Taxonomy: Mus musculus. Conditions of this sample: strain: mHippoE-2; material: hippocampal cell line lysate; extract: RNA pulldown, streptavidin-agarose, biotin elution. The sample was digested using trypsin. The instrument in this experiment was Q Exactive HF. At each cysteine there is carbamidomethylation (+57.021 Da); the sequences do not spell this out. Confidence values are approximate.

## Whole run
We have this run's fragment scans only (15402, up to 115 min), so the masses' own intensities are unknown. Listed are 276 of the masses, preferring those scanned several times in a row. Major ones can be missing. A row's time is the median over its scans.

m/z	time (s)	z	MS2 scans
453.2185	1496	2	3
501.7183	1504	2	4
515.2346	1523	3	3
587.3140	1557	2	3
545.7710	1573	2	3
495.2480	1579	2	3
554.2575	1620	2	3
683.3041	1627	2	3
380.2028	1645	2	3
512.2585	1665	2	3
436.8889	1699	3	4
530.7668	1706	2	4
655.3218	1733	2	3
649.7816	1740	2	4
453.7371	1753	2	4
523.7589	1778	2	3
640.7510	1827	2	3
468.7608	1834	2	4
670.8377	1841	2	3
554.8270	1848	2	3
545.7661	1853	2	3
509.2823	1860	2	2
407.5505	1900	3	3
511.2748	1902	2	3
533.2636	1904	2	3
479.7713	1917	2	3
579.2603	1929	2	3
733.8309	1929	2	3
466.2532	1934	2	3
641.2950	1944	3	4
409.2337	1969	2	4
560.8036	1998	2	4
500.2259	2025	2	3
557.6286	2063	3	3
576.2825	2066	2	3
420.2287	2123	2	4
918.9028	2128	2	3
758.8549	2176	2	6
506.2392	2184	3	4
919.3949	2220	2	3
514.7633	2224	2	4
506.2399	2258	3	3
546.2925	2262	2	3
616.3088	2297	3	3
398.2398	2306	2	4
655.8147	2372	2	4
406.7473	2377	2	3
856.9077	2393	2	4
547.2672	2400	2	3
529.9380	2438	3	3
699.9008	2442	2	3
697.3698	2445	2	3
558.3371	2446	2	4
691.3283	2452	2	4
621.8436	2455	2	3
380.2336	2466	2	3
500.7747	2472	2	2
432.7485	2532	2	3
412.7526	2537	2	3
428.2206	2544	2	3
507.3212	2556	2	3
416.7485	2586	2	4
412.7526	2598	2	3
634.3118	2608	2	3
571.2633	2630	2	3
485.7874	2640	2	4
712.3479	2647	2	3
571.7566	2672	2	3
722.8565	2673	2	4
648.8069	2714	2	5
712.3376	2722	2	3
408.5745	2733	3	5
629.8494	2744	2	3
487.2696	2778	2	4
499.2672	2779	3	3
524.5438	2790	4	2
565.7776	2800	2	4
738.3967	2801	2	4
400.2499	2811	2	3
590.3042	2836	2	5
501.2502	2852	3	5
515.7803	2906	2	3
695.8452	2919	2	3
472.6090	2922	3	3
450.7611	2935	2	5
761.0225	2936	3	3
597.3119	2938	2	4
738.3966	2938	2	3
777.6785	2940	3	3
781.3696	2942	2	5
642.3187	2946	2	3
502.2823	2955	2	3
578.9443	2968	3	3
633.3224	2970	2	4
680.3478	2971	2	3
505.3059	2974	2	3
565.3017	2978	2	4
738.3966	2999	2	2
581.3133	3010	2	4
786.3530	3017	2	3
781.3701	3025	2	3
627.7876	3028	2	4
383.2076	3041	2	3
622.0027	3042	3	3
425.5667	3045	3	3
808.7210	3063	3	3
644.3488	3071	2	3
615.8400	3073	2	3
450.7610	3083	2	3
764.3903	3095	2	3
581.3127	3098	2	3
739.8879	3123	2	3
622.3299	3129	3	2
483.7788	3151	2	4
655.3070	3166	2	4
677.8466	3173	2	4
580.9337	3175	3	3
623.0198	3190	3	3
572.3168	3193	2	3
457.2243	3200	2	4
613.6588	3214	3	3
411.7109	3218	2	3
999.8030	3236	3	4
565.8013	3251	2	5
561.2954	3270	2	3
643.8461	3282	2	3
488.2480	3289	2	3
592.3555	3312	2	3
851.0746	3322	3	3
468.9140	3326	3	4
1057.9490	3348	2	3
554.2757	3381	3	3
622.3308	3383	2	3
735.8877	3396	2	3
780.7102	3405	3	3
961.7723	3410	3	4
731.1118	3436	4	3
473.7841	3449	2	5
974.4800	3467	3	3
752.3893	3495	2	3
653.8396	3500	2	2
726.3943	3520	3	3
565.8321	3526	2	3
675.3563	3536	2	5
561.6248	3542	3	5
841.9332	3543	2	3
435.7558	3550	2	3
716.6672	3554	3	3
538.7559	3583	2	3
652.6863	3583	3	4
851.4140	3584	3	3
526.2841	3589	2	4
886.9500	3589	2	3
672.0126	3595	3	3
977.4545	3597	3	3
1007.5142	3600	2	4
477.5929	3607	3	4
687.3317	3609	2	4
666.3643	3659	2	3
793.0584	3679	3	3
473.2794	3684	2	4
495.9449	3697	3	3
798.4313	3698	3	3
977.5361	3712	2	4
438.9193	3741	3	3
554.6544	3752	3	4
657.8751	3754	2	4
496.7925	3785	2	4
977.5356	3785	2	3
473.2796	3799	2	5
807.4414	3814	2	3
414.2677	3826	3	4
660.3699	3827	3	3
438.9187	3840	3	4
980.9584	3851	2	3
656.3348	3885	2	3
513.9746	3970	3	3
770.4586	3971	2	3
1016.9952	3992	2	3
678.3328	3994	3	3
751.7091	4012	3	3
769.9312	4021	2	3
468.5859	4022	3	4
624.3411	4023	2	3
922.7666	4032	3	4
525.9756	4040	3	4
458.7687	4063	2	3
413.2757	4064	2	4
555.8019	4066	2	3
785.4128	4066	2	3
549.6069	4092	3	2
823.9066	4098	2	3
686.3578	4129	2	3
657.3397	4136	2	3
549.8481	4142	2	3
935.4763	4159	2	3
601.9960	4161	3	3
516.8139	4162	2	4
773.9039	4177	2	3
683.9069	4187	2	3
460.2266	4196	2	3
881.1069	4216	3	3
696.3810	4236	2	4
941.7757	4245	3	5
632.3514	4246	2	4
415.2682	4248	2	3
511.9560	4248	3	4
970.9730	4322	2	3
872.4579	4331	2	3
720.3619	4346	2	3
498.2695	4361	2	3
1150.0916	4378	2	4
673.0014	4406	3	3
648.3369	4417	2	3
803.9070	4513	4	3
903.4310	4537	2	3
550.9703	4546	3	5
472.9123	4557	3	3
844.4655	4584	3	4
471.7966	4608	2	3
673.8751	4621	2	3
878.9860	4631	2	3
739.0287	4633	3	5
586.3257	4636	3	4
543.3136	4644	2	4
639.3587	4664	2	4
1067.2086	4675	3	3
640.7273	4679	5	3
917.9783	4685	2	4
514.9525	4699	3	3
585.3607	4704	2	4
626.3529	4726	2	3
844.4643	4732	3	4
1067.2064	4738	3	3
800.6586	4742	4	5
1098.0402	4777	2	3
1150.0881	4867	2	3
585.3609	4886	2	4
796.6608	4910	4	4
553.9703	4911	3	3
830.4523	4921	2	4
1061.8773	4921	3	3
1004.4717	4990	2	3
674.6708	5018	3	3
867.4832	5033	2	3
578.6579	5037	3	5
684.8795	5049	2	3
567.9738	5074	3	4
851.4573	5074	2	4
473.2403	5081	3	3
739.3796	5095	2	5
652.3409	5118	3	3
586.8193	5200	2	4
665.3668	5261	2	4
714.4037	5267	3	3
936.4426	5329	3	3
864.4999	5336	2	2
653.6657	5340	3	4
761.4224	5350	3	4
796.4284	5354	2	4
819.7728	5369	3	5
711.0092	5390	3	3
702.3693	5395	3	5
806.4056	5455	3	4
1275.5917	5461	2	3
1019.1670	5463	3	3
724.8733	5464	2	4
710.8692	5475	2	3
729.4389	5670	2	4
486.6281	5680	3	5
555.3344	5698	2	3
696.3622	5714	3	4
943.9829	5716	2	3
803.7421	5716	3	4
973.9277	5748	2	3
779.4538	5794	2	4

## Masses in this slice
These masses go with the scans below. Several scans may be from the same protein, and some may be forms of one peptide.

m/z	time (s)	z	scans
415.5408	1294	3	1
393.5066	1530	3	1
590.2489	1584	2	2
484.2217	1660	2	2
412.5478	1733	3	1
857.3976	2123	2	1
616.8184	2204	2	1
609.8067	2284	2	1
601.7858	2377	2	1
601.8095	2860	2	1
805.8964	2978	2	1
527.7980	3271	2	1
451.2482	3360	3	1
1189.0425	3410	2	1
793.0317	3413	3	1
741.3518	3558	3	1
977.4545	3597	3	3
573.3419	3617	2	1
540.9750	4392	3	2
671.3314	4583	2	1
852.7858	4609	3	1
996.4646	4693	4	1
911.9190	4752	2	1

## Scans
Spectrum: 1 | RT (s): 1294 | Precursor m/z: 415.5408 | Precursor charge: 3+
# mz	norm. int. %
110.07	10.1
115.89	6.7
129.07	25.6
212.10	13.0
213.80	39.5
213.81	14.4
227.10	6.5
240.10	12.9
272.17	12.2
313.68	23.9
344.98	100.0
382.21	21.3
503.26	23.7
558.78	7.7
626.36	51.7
Proposed peptide: [-17.0265]-QQNQHPEKPR
Conf.: 90%
Alternative assignments: none
Fragment matches:
y5 626.36
y5 2+ 313.68
y8 2+ 503.26
y6 2+ 382.21
a2 212.10
b2 240.10
y2 272.17
imm(H) 110.07
y9-NH3 2+ 558.78
int. PE 227.10

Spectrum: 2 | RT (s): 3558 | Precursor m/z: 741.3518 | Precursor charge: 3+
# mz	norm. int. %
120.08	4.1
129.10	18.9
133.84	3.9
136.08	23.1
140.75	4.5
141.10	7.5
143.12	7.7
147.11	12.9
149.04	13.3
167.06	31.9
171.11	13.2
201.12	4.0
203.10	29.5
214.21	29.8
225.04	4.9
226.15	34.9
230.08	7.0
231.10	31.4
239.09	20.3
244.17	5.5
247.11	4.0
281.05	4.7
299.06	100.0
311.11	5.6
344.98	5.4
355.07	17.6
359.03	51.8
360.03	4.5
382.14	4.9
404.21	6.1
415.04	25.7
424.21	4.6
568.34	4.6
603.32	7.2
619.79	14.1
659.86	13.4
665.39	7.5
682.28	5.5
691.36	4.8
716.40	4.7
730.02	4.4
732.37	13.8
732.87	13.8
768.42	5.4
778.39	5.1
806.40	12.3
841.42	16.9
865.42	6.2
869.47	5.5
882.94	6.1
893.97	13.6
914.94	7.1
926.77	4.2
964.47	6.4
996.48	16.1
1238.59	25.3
Proposed peptide: TEYM[+15.9949]AFPKPFESSSSLGAEK
Conf.: 99%
Alternative assignments: none
Fragment matches:
b2 231.10
a2 203.10
y12 1238.59
imm(Y) 136.08
y1-H2O 129.10
y16 2+ 841.42
y18 2+ 996.48
y12 2+ 619.79
y14 2+ isotope 732.87
y14 2+ 732.37
y1 147.11
y17 2+ 914.94
y9 865.42
y17-CH4SO 2+ 882.94
y4 404.21
y8 778.39
int. YM[+15.9949]A 382.14
y7 691.36
y9-H2O 2+ 424.21
imm(F) 120.08

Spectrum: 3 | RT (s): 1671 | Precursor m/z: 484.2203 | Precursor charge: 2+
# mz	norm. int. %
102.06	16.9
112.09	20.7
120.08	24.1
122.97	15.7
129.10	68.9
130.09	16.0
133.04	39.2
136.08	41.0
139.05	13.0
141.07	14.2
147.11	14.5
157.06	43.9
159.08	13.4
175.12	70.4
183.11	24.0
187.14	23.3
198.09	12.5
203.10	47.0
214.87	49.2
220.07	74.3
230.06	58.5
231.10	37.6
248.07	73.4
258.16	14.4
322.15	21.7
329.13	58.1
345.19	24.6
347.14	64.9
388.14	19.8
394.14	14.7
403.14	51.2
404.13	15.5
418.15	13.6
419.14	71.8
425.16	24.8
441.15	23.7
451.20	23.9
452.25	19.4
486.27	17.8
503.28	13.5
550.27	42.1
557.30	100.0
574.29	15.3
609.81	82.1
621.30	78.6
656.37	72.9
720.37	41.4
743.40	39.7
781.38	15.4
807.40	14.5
Proposed peptide: CSVAVEM[+15.9949]R
Conf.: 99%
Alternative assignments: none
Fragment matches:
y5-CH4SO 557.30
y5 621.30
a2 220.07
b2 248.07
y6-CH4SO 656.37
y1 175.12
b3 347.14
b2-H2O 230.06
b3-H2O 329.13
y4 550.27
y6 720.37
y7-CH4SO 743.40
a1 133.04
y3 451.20
y2 322.15
imm(R-NH3) 112.09
y4-CH4SO 486.27
imm(E) 102.06
y7 807.40
y2-CH4SO 258.16

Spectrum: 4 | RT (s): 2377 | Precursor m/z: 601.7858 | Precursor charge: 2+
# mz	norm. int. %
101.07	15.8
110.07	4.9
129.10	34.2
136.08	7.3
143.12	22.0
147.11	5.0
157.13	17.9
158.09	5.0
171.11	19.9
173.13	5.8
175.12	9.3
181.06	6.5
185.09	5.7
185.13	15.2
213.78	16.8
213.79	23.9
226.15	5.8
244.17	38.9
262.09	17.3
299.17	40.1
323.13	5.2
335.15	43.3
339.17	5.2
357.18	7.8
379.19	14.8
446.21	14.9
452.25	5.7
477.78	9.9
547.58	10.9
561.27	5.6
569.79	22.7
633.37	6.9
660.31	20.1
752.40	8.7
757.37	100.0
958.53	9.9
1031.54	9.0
Proposed peptide: ALNM[+15.9949]PPLDCR
Conf.: 99%
Alternative assignments: none
Fragment matches:
y6 757.37
y2 335.15
b3 299.17
precursor-CH4SO 2+ 569.79
y5 660.31
a2 157.13
int. NM[+15.9949] 262.09
b2 185.13
b4 446.21
y6 2+ 379.19
y1 175.12
y1-NH3 158.09

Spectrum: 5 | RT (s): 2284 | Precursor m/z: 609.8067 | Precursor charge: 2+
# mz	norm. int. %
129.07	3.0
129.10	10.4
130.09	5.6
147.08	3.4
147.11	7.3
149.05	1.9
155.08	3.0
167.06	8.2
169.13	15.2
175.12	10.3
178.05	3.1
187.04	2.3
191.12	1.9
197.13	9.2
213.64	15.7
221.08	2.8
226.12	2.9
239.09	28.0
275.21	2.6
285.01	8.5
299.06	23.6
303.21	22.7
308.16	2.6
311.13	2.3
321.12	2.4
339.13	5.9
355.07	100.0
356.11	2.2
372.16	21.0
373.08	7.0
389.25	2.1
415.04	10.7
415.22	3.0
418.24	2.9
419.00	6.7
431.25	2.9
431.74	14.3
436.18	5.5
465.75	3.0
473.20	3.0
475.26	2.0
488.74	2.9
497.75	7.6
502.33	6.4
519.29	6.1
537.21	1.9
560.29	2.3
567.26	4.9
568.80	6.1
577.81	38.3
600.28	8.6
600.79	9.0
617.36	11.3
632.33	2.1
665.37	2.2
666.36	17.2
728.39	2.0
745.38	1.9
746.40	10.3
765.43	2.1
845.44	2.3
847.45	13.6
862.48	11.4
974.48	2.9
Proposed peptide: [-17.0265]-QLM[+15.9949]TEDLNKK
Conf.: 99%
Alternative assignments: none
Fragment matches:
precursor-CH4SO 2+ 577.81
b3 372.16
y7 847.45
y5 617.36
y1-H2O 129.10
y6 746.40
a2 197.13
precursor-H2O 2+ 600.79
y8 2+ 497.75
y1 147.11
y4 502.33
y1-NH3 130.09
y7-H2O 2+ 415.22
y8-CH4SO 2+ 465.75
b4 473.20
y8-H2O 2+ 488.74
b3-CH4SO 308.16
y2 275.21
y3 389.25
y6-H2O 728.39

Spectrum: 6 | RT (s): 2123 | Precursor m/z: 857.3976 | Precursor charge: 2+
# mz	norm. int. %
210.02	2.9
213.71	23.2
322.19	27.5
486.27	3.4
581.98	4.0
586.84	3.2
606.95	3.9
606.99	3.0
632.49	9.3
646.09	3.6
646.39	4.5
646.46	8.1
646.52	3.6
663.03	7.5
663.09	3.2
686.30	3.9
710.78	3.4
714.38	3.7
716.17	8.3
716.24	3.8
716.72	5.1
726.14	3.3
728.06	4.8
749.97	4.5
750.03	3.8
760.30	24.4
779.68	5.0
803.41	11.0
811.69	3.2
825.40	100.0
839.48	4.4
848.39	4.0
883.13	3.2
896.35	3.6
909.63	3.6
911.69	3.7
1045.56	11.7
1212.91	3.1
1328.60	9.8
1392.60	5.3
Proposed peptide: SLERPSSSASM[+15.9949]AGDFR
Conf.: 60%
Alternative assignments: none
Fragment matches:
precursor-CH4SO 2+ 825.40
y2 322.19
b14-CH4SO 1328.60
b14 1392.60
precursor-H2O 2+ 848.39
b4 486.27

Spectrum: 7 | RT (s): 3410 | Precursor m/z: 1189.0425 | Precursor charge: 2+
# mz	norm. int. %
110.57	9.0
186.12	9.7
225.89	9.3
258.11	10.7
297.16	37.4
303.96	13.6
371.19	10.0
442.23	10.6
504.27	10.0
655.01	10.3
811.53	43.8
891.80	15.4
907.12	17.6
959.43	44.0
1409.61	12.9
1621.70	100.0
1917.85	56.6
Proposed peptide: SSTLAPAQPDGTESEWTDVETR
Conf.: 60%
Alternative assignments: none
Fragment matches:
y14 1621.70
y17 1917.85
y17 2+ 959.43
int. PAQ 297.16
y12 1409.61
b3-H2O 258.11
b5-H2O 442.23
y4 504.27
b4-H2O 371.19

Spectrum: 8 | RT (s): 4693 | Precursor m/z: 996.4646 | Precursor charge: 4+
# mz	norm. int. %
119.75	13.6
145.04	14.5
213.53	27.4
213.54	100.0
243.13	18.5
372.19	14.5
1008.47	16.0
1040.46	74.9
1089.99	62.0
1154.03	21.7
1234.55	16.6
Proposed peptide: ELFASALSNDLLQNCQVSEEDGRGEPAM[+15.9949]ESSQIVSR
Conf.: 60%
Alternative assignments: none
Fragment matches:
y19 2+ 1040.46
y20 2+ 1089.99
y21 2+ 1154.03
b2 243.13
y19-CH4SO 2+ 1008.47
b3-H2O 372.19

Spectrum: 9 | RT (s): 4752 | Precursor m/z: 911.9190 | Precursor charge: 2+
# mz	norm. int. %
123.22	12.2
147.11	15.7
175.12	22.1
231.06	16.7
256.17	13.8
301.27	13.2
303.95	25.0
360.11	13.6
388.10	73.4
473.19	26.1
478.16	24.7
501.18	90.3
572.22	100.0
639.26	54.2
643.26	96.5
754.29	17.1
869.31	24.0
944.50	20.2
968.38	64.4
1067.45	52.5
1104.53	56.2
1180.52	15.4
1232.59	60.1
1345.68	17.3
Proposed peptide: NSM[+15.9949]EIQCEVDALLER
Conf.: 90%
Alternative assignments: none
Fragment matches:
y10 1232.59
y9 1104.53
b4 478.16
y1 175.12
y8 944.50
y11 1345.68

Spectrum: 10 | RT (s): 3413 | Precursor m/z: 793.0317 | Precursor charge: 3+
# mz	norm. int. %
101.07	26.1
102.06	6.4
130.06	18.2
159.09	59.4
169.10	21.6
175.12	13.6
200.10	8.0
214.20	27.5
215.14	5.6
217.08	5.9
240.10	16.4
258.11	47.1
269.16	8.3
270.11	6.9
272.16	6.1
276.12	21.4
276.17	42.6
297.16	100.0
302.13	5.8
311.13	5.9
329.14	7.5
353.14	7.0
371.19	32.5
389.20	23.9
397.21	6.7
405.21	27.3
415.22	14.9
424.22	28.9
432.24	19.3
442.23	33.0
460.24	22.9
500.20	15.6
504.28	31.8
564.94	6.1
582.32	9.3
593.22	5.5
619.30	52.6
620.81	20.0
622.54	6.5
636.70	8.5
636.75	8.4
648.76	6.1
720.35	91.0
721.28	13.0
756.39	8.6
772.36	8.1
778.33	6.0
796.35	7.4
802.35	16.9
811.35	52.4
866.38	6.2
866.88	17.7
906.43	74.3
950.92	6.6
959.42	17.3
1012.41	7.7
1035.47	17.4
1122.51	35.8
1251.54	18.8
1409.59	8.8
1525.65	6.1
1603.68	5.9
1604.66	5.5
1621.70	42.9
Proposed peptide: SSTLAPAQPDGTESEWTDVETR
Conf.: 99%
Alternative assignments: none
Fragment matches:
int. PAQ 297.16
y6 720.35
y7 906.43
imm(W) 159.09
y5 619.30
y14 2+ 811.35
b3-H2O 258.11
y14 1621.70
y2 276.17
y9 1122.51
b5-H2O 442.23
b4-H2O 371.19
y4 504.28
y3 405.21
imm(Q) 101.07
b4 389.20
b5 460.24
int. AP 169.10
b3 276.12
a5 432.24
y10 1251.54
y15-NH3 2+ 866.88
y8 1035.47
y17 2+ 959.42
y14-H2O 2+ 802.35
int. PDGTE 500.20
y1 175.12
b8 756.39
int. AQ 200.10
int. PDG 270.11
y17-NH3 2+ 950.92
imm(E) 102.06
y15-H2O 2+ 866.38
int. ES 217.08
y14-H2O 1603.68
int. TL 215.14
y14-NH3 1604.66

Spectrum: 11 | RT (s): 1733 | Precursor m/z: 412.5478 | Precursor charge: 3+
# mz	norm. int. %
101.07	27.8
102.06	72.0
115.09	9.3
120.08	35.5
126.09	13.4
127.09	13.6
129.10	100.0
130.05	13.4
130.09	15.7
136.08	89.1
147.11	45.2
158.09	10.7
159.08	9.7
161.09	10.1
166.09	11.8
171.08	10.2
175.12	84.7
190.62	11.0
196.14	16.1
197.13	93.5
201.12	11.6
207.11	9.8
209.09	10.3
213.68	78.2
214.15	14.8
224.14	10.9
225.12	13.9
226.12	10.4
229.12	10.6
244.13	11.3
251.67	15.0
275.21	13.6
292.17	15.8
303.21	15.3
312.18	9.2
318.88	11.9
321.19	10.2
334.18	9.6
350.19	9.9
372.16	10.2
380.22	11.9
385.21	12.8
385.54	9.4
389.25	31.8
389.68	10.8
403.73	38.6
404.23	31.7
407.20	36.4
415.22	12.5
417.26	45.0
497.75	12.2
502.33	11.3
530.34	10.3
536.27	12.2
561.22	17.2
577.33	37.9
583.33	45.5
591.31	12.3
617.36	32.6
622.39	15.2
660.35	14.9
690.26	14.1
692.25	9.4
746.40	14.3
Relative to scan 5, this peptide measures about 17.02 Da heavier. The peaks in common include scan 5's y1, y2, y3, y4, y5, y6 and y8 2+.
Proposed peptide: QLM[+15.9949]TEDLNKK
Conf.: 99%
Alternative assignments: none
Fragment matches:
y1-H2O 129.10
imm(E) 102.06
y1 147.11
y5 617.36
y3 389.25
a1 101.07
y1-NH3 130.09
y4 2+ 251.67
a2 214.15
y6 746.40
b2-NH3 225.12
y2 275.21
y7-H2O 2+ 415.22
y8 2+ 497.75
y4 502.33
b2-H2O 224.14
b3-NH3 372.16

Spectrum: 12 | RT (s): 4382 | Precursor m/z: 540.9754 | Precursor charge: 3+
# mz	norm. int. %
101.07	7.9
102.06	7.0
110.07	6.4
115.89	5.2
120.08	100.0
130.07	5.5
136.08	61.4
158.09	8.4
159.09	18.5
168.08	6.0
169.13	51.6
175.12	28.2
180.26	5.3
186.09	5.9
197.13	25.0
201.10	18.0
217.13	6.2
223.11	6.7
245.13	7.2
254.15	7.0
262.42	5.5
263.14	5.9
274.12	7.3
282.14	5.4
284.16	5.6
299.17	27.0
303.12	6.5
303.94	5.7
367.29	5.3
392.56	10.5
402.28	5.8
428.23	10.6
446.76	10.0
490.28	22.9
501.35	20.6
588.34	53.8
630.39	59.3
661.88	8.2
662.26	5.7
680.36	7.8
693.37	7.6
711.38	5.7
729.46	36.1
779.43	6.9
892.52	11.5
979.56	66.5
Proposed peptide: QGIFPVSYVEVVKR
Conf.: 99%
Alternative assignments: none
Fragment matches:
imm(F) 120.08
y8 979.56
imm(Y) 136.08
y5 630.39
y10 2+ 588.34
int. PV-CO 169.13
y6 729.46
y1 175.12
b3 299.17
int. PV 197.13
y8 2+ 490.28
y4 501.35
y7 892.52
b4-H2O 428.23
y7 2+ 446.76
a2 158.09
y11 2+ 661.88
a1 101.07
int. FP 245.13
imm(E) 102.06
int. FP-CO 217.13
b2-H2O 168.08
b2 186.09
y3 402.28
b7-H2O 711.38
int. PVS 284.16
b3-NH3 282.14

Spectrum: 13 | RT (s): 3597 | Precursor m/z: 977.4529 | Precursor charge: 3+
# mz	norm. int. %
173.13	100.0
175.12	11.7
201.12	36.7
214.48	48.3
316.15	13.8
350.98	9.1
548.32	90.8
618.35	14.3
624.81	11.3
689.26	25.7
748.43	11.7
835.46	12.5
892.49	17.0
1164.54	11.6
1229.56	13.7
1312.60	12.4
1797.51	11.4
Proposed peptide: SLDSAETYSQHAQSLDGTM[+15.9949]GSSIPLYR
Conf.: 90%
Alternative assignments: none
Fragment matches:
a2 173.13
y4 548.32
b2 201.12
y8 892.49
b3 316.15
y7 835.46
y12 1312.60
y1 175.12
y6 748.43
y21 2+ 1164.54

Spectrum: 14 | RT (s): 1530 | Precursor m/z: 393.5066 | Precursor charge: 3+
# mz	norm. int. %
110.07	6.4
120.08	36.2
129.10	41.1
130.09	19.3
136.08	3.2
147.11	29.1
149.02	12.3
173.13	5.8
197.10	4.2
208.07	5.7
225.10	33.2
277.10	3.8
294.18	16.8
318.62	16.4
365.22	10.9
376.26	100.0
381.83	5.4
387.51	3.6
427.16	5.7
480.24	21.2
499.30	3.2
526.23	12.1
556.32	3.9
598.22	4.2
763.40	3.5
Proposed peptide: SHSDNGTDAFK
Conf.: 99%
Alternative assignments: none
Fragment matches:
y1-H2O 129.10
imm(F) 120.08
b2 225.10
y1 147.11
y4 480.24
y1-NH3 130.09
y2 294.18
y3 365.22
imm(H) 110.07
b4 427.16
b6 598.22
a2 197.10
precursor-H2O 3+ 387.51

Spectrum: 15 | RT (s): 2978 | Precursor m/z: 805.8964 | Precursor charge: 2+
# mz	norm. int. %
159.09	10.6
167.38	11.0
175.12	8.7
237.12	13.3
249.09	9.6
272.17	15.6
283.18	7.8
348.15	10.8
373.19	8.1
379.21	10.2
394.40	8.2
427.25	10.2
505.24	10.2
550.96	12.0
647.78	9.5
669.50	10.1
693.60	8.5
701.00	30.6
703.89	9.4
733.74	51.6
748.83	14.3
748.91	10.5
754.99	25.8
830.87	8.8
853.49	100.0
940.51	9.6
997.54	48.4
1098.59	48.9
Proposed peptide: TYTM[+15.9949]TGSPGSGGLLPR
Conf.: 90%
Alternative assignments: none
Fragment matches:
y9 853.49
y12 1098.59
y11 997.54
y2 272.17
a2 237.12
b3-H2O 348.15
y9 2+ 427.25
int. TM[+15.9949] 249.09
y10 940.51
y1 175.12

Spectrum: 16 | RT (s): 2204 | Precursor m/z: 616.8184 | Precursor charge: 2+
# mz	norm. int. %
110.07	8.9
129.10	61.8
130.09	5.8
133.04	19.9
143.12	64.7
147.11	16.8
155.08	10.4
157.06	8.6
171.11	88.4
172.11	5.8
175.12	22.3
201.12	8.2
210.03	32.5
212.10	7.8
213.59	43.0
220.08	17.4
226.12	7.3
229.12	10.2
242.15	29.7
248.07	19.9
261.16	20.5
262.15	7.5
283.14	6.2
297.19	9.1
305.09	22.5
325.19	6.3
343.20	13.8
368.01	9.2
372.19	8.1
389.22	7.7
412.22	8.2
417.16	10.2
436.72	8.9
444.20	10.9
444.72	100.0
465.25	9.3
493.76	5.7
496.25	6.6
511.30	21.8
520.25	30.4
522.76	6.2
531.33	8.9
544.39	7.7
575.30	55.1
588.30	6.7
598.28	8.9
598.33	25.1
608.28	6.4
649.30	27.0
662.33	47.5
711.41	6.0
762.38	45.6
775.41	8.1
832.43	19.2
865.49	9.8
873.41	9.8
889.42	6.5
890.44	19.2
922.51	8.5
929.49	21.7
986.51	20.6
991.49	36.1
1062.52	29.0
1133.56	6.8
Proposed peptide: VAATQLEMQNK
Conf.: 99%
Alternative assignments: none
Fragment matches:
b2 171.11
a2 143.12
y1-H2O 129.10
y6 762.38
y8 991.49
y4 520.25
b3 242.15
y9 1062.52
y5 649.30
y2 261.16
y7 890.44
y1 147.11
b4 343.20
y7-NH3 873.41
y7-H2O 2+ 436.72
y3-NH3 372.19
y3 389.22
y10 1133.56
y8 2+ 496.25
b4-H2O 325.19
y9-H2O 2+ 522.76
y1-NH3 130.09
Looks chimeric with: CSGPGLSPGM[+15.9949]VR, 2+, precursor 617.29. Ions: y1 175.12, b2 248.07, b3 305.09, y5 575.30, y6 662.33, y7 775.41, y8 832.43, y9 929.49, y10 986.51

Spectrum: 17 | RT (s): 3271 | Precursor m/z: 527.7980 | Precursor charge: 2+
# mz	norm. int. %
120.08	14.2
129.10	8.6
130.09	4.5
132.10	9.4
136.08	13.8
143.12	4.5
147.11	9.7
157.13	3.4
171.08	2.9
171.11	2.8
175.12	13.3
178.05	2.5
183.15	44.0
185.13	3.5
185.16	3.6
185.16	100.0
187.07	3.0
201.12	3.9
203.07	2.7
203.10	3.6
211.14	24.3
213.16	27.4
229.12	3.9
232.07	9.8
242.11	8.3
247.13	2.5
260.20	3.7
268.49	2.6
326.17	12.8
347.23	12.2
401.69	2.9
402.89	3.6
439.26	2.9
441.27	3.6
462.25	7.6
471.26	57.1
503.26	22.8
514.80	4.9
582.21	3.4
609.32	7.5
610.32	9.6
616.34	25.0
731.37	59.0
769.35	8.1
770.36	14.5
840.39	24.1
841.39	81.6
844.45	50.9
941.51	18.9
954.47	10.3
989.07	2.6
Proposed peptide: LPLDLAQER
Conf.: 99%
Alternative assignments: none
Fragment matches:
y6 731.37
y8 2+ 471.26
y7 844.45
a2 183.15
y5 616.34
b2 211.14
y4 503.26
y8 941.51
y1 175.12
int. PLD 326.17
y8-H2O 2+ 462.25
int. LD 229.12
int. LD-CO 201.12
int. LA 185.13
int. LA-CO 157.13
b4 439.26
Looks chimeric with: VIACFDSLK, 2+, precursor 526.77. Ions: y1 147.11, b2 213.16, y2 260.20, y3 347.23, y5 609.32, y6 769.35, y7 840.39

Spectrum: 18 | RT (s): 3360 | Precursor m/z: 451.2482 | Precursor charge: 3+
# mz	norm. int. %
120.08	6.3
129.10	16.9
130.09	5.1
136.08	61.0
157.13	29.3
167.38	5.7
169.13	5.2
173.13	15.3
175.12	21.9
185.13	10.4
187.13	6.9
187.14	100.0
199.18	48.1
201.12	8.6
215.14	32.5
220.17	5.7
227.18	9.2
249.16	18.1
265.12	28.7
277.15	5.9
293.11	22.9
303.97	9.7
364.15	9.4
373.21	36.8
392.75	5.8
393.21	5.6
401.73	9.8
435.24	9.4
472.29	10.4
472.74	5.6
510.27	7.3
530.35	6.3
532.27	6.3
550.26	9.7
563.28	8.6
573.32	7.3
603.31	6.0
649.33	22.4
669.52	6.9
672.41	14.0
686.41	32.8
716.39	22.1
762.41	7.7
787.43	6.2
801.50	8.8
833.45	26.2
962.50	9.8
Proposed peptide: LLYEALVDCKK
Conf.: 99%
Alternative assignments: none
Fragment matches:
imm(Y) 136.08
a2 199.18
y7 833.45
y5 649.33
y1-H2O 129.10
y8 962.50
y4 550.26
int. YEA 364.15
y3 435.24
b2 227.18
y9 2+ 563.28
y6 762.41
b10 2+ 603.31
y8-H2O 2+ 472.74
y1-NH3 130.09

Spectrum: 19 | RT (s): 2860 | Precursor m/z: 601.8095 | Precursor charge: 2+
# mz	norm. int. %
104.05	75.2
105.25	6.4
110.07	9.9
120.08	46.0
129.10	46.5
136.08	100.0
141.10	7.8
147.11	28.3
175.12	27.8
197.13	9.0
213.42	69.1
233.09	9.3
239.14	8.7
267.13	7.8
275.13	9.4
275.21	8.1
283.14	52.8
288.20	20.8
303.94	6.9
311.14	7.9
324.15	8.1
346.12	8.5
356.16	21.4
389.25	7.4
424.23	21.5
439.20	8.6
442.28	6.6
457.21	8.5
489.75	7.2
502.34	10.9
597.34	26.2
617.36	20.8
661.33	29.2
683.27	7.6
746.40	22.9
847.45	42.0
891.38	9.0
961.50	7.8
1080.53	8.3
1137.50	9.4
Relative to scan 5, the neutral mass is about 15.99 Da lighter. Recurring here: scan 5's y1, y2, y3, y4, y5, y6 and y7. Shifted by that mass, divided by the ion's charge: scan 5's b3 to 356.16, b4 to 457.21, y8 2+ to 489.75.
Proposed peptide: [-17.0265]-QLMTEDLNKK
Conf.: 99%
Alternative assignments: none
Fragment matches:
imm(M) 104.05
y1-H2O 129.10
y7 847.45
y1 147.11
y6 746.40
y7 2+ 424.23
b3 356.16
y5 617.36
y4 502.34
a2 197.13
b4-H2O 439.20
int. TED 346.12
b4 457.21
y2 275.21
b6-H2O 683.27
y3 389.25
y8 2+ 489.75

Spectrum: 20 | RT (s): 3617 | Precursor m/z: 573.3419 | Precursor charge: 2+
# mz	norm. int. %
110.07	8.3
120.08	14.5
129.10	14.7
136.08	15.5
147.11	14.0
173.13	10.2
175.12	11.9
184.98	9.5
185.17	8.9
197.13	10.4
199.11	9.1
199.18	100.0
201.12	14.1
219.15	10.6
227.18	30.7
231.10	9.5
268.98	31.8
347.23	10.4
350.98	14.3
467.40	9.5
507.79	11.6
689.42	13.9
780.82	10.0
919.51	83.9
Proposed peptide: no reliable match

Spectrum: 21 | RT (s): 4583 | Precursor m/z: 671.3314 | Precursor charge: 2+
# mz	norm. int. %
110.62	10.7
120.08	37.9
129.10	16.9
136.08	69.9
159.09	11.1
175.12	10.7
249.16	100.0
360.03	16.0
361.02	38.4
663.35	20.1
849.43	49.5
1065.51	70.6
Proposed peptide: YITDWQNVFR
Conf.: 90%
Alternative assignments: none
Fragment matches:
a2 249.16
y8 1065.51
imm(Y) 136.08
y6 849.43
imm(F) 120.08
y5 663.35
imm(W) 159.09
y1 175.12

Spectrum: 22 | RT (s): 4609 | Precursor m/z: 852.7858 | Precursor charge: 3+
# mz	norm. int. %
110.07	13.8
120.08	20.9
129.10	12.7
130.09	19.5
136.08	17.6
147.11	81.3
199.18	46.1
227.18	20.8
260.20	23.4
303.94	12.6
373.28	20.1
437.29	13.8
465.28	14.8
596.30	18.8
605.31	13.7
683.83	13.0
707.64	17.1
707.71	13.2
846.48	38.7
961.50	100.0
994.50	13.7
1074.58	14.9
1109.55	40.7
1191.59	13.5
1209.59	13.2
Proposed peptide: unidentified

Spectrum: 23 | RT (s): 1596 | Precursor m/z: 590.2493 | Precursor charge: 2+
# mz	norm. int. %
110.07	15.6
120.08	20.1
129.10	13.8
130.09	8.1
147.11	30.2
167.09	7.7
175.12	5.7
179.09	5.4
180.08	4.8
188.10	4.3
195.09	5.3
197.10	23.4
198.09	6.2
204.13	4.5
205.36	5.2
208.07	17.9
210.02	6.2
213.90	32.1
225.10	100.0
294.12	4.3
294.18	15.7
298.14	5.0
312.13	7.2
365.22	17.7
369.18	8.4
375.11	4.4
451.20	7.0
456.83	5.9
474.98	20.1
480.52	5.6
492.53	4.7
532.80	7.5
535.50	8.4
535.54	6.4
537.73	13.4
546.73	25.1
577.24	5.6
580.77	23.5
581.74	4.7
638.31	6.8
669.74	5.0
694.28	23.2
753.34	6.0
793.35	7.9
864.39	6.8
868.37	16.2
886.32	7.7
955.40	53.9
Against scan 14, this peptide measures about 0.99 Da heavier. Recurring here: scan 14's b2, y1, y2 and y3.
Proposed peptide: SHSDN[+0.9840]GTDAFK
Conf.: 98%
Alternative assignments: none
Fragment matches:
b2 225.10
y9 955.40
y1 147.11
y10 2+ 546.73
a2 197.10
imm(F) 120.08
y3 365.22
y8 868.37
y2 294.18
imm(H) 110.07
y1-H2O 129.10
y10-H2O 2+ 537.73
y1-NH3 130.09
b9 886.32
b3 312.13
y6 638.31
y7 753.34
int. SDN[+0.9840]G 375.11
b3-H2O 294.12

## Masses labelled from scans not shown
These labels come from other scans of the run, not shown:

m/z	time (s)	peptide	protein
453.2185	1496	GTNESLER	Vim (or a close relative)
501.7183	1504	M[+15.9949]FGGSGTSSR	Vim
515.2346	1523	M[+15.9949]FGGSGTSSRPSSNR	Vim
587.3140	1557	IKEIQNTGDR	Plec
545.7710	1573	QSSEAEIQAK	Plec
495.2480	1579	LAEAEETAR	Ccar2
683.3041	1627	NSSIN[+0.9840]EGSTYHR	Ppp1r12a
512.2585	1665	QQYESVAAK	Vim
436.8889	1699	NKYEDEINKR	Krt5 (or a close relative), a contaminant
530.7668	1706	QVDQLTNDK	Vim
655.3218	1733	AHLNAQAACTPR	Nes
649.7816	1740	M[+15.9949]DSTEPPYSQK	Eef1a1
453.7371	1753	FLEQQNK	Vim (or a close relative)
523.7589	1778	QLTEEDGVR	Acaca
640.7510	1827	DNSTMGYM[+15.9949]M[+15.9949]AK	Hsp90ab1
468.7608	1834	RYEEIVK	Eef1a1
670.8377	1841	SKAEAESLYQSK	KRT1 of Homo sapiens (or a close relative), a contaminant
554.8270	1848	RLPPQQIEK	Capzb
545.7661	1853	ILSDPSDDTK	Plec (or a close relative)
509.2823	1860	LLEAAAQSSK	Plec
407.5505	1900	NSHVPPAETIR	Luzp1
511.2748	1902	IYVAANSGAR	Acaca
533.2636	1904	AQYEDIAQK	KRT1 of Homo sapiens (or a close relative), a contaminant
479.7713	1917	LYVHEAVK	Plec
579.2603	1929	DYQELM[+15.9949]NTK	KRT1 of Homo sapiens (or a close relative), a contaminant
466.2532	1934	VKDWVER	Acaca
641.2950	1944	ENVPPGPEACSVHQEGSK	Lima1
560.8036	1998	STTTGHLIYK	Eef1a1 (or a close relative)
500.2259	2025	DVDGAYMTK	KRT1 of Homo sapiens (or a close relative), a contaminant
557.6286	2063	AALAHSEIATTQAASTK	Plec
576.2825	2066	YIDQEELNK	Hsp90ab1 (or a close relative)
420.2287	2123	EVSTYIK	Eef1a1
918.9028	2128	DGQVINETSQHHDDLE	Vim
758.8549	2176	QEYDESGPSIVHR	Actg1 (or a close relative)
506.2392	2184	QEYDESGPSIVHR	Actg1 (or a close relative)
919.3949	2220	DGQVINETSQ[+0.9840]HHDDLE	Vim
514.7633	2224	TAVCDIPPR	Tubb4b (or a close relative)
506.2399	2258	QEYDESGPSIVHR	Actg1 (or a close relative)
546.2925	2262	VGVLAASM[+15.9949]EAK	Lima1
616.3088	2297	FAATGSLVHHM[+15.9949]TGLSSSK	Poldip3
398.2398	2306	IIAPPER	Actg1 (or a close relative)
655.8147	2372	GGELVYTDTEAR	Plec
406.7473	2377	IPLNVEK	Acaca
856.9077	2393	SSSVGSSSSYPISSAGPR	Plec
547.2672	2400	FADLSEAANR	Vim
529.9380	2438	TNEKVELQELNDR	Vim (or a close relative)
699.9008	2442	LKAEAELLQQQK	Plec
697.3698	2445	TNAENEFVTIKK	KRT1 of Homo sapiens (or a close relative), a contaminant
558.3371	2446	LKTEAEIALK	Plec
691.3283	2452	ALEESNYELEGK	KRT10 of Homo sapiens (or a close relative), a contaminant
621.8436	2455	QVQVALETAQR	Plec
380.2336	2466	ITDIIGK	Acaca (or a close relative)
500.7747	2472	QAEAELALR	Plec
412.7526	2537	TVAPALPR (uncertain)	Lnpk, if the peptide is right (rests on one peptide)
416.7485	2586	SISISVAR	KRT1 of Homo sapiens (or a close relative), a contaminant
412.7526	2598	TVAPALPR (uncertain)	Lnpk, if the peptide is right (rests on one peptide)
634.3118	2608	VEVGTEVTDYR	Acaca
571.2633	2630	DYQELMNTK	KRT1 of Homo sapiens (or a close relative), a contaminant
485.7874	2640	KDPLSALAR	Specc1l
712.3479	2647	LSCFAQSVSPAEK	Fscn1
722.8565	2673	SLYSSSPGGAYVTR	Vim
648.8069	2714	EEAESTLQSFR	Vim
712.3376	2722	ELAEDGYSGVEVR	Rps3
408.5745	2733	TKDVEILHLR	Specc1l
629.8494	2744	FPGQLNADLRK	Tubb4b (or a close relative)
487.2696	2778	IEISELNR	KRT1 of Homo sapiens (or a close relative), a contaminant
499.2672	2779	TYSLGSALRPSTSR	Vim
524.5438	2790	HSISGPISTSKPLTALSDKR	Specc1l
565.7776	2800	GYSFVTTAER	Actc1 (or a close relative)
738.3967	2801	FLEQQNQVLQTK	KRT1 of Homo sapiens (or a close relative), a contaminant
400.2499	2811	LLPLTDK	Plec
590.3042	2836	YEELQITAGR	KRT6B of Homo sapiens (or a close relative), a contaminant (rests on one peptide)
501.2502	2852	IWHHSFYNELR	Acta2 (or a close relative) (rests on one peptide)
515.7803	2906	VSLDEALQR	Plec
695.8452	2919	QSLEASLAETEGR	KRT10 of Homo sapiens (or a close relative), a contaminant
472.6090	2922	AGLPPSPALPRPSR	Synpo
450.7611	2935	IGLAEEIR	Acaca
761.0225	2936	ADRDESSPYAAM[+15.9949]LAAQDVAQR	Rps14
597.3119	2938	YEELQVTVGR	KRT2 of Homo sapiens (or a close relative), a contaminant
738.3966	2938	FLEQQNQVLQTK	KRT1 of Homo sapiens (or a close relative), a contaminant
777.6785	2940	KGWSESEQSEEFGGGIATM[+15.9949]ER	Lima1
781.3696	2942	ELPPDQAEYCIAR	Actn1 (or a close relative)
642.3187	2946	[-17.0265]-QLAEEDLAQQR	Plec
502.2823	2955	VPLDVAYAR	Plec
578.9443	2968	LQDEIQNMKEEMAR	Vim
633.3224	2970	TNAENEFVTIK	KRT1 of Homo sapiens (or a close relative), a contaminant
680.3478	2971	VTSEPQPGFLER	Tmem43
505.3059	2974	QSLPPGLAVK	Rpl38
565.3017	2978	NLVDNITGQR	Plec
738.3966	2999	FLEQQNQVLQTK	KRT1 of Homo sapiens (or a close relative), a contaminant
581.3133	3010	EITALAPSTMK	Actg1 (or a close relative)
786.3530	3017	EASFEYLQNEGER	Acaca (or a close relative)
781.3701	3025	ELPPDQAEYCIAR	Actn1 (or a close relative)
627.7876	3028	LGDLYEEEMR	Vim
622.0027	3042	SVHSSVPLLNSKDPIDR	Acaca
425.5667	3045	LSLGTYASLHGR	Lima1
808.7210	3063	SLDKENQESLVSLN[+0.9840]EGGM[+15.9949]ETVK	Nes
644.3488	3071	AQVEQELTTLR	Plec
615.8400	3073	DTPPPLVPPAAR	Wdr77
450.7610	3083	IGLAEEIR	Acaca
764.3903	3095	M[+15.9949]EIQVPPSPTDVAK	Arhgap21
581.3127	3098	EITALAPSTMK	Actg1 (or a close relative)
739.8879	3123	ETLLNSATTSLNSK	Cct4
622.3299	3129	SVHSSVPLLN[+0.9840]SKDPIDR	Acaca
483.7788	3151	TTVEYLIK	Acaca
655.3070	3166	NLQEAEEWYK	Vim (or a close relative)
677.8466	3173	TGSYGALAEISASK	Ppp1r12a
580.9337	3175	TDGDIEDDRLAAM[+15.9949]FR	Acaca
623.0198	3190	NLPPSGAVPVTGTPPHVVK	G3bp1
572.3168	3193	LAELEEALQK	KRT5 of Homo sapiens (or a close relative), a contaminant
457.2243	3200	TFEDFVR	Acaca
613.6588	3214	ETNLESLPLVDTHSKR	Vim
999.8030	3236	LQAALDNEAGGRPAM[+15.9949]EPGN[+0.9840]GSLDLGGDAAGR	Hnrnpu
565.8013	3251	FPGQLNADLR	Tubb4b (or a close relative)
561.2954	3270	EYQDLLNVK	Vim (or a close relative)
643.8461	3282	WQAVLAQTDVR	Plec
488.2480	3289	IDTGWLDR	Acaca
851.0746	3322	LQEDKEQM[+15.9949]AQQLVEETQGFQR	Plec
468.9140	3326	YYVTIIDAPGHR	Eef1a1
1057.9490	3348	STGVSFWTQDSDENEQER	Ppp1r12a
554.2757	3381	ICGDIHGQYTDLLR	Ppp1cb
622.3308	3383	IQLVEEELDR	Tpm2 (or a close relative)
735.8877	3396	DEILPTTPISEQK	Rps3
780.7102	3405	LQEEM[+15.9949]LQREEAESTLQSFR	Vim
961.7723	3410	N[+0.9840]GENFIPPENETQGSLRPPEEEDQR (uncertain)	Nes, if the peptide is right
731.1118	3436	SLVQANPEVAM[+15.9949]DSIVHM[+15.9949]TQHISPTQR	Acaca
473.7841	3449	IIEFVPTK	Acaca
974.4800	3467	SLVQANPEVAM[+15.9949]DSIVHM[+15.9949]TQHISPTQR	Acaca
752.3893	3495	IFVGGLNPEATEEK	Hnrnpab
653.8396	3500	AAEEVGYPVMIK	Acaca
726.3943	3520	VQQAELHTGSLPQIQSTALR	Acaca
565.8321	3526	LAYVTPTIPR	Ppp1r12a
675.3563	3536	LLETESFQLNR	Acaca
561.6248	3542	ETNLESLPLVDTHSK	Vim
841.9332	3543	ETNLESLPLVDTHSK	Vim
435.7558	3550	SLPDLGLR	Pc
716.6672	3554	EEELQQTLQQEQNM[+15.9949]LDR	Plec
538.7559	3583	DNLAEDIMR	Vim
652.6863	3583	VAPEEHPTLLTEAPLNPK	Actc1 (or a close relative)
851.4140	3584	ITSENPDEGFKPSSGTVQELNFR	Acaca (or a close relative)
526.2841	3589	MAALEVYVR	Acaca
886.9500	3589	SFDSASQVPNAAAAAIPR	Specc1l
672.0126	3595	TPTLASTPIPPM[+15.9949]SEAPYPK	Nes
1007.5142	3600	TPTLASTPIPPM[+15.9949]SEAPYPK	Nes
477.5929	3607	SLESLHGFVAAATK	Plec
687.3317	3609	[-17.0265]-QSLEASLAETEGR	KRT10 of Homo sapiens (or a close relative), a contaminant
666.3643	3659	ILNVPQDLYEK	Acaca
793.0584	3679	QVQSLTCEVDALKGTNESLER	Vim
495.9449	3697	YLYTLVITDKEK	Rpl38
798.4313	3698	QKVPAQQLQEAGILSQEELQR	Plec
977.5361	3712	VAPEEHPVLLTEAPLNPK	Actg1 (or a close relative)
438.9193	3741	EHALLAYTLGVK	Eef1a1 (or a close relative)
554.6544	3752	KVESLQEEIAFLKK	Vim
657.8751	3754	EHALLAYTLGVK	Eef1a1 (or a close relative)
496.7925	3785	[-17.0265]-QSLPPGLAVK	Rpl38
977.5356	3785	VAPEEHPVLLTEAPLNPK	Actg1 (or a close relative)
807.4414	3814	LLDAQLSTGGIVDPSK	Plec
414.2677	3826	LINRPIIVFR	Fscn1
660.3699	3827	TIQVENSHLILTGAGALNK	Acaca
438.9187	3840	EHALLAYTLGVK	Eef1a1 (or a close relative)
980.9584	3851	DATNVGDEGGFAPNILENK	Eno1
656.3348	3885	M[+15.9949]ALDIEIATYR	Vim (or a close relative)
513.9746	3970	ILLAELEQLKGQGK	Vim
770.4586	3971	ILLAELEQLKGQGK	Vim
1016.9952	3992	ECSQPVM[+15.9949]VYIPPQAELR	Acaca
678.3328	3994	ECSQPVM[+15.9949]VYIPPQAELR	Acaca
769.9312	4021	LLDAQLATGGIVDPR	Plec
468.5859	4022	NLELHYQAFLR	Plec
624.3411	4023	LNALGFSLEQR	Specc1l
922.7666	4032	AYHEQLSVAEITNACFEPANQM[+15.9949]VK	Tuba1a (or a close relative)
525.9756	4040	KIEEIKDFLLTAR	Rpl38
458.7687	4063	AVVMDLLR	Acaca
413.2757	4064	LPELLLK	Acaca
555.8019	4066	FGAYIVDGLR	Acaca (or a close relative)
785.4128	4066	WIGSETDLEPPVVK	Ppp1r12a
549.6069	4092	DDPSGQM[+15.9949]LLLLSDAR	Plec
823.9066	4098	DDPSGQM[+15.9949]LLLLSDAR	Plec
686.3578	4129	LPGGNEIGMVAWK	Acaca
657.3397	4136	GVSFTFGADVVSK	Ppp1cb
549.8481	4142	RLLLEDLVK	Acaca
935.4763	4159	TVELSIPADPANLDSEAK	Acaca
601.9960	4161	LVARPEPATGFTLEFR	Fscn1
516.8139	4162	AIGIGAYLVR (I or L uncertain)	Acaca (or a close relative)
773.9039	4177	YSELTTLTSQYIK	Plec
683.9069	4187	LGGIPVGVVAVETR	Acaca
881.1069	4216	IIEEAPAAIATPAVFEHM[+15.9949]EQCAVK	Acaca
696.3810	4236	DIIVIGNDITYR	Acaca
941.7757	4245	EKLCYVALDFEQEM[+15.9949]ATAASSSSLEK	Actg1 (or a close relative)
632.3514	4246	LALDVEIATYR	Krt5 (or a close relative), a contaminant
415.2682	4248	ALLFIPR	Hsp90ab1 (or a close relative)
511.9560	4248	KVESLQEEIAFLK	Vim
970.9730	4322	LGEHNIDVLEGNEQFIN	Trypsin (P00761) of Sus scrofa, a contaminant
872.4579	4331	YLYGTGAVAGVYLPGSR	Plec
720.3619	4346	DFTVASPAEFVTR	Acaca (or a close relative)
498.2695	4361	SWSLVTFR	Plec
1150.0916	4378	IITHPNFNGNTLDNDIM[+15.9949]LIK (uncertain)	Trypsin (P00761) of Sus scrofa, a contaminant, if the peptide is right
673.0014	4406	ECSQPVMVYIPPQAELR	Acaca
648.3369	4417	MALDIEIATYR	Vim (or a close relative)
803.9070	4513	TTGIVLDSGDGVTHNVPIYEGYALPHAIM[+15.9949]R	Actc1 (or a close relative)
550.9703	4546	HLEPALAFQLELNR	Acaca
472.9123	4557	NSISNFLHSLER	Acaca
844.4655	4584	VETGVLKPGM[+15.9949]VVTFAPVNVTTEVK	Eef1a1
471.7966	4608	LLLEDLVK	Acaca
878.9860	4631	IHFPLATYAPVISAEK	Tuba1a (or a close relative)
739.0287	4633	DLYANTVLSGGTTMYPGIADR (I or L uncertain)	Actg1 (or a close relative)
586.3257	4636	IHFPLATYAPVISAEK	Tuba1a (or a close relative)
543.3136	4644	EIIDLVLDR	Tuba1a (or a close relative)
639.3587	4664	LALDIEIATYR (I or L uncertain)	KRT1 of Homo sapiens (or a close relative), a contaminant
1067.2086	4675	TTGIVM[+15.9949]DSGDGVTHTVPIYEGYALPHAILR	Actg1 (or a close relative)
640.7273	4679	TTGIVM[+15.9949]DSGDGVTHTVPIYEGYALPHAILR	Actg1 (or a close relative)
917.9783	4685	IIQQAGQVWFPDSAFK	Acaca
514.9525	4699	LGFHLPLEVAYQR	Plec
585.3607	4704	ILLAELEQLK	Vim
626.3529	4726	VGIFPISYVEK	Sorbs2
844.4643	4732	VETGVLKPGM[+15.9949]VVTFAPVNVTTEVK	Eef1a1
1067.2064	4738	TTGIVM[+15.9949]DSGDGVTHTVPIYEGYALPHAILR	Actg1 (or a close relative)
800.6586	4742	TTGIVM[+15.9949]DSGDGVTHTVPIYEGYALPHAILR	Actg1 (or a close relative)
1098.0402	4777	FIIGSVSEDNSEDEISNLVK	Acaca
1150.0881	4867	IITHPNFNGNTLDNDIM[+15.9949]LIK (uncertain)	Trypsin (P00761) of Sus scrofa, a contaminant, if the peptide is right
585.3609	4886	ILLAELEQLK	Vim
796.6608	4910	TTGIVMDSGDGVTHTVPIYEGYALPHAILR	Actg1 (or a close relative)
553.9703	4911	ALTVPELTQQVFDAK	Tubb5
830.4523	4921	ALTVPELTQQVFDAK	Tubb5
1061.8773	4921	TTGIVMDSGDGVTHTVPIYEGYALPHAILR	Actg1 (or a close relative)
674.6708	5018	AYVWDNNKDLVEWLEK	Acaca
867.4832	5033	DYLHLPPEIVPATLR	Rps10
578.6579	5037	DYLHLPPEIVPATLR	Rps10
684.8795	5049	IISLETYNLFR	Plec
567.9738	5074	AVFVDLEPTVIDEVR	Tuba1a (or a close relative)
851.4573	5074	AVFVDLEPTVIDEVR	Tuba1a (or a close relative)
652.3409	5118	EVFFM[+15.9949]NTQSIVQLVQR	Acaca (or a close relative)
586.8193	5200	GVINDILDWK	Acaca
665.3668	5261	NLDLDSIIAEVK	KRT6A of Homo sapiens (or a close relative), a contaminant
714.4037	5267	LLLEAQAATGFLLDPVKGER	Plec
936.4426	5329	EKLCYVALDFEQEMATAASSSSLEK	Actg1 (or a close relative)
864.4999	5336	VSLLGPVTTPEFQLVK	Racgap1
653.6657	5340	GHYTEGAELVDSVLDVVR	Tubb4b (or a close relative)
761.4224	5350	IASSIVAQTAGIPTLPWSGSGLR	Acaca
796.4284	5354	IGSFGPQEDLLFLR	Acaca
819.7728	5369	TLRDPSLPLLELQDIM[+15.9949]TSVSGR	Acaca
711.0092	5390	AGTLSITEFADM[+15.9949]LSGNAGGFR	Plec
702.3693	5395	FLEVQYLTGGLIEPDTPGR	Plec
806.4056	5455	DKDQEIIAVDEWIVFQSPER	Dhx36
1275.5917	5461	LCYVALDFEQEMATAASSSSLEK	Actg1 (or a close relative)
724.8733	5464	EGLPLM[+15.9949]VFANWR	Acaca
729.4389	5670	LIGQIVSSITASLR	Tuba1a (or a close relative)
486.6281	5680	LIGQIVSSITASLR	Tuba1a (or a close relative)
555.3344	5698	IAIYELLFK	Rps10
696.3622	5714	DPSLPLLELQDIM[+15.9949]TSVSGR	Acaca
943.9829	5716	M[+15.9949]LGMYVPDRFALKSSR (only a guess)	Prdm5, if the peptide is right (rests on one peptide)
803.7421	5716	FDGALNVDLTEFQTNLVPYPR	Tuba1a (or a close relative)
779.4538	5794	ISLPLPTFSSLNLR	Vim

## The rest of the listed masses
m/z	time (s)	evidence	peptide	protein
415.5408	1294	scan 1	[-17.0265]-QQNQHPEKPR	Pcm1
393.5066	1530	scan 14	SHSDNGTDAFK	Sorbs2
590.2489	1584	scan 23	SHSDN[+0.9840]GTDAFK	Sorbs2
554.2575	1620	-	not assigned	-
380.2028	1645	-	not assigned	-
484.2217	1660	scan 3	CSVAVEM[+15.9949]R	Kif23
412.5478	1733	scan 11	QLM[+15.9949]TEDLNKK	Kif23
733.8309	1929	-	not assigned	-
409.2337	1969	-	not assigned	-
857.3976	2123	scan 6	SLERPSSSASM[+15.9949]AGDFR (uncertain)	Sorbs2, if the peptide is right
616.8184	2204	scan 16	VAATQLEMQNK	Kif23
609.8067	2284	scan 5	[-17.0265]-QLM[+15.9949]TEDLNKK	Kif23
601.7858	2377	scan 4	ALNM[+15.9949]PPLDCR	Pcm1
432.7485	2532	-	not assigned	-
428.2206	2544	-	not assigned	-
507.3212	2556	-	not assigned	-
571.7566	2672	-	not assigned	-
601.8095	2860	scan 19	[-17.0265]-QLMTEDLNKK	Kif23
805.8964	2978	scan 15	TYTM[+15.9949]TGSPGSGGLLPR	Kif23
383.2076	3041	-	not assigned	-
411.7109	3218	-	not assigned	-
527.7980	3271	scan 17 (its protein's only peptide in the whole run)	LPLDLAQER	Cdkn2a (rests on one peptide)
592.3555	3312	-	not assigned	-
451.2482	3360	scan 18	LLYEALVDCKK	Eif3m
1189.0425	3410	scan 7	SSTLAPAQPDGTESEWTDVETR (uncertain)	Kif23, if the peptide is right
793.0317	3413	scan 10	SSTLAPAQPDGTESEWTDVETR	Kif23
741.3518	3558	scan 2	TEYM[+15.9949]AFPKPFESSSSLGAEK	Pcm1
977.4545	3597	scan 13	SLDSAETYSQHAQSLDGTM[+15.9949]GSSIPLYR	Sorbs2
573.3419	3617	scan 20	not assigned	-
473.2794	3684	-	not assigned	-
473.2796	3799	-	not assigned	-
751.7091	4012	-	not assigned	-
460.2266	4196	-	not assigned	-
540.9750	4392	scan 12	QGIFPVSYVEVVKR	Sorbs2
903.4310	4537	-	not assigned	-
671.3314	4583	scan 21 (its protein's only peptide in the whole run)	YITDWQNVFR	Pdcd6 (rests on one peptide)
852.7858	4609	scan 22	not assigned	-
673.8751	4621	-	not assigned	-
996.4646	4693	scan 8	ELFASALSNDLLQNCQVSEEDGRGEPAM[+15.9949]ESSQIVSR (uncertain)	Pcm1, if the peptide is right
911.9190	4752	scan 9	NSM[+15.9949]EIQCEVDALLER	Kif23
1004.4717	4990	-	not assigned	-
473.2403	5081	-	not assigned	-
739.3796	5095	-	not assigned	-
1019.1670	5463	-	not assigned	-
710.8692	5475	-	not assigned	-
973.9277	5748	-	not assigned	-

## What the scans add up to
- Scans 1, 2 and 4: 3 peptides of Pericentriolar material 1 protein (Pcm1, Q9R0L6). These scans cover residues 599-608, 1082-1091 and 1171-1190 of its 2025 residues. Scan 8 may belong here too.
- Scans 3, 5, 9, 10, 11, 15, 16 and 19: 6 peptides of Kinesin-like protein KIF23 (Kif23, E9Q5G3). These scans cover residues 119-134, 159-173, 510-519, 634-644 and 904-933 of its 953 residues. Scan 7 may belong here too.
- Scans 12, 13, 14 and 23: 3 peptides of Sorbin and SH3 domain-containing protein 2 (Sorbs2, Q3UTJ2). These scans cover residues 130-156, 237-247 and 1066-1079 of its 1180 residues. Scan 6 may belong here too.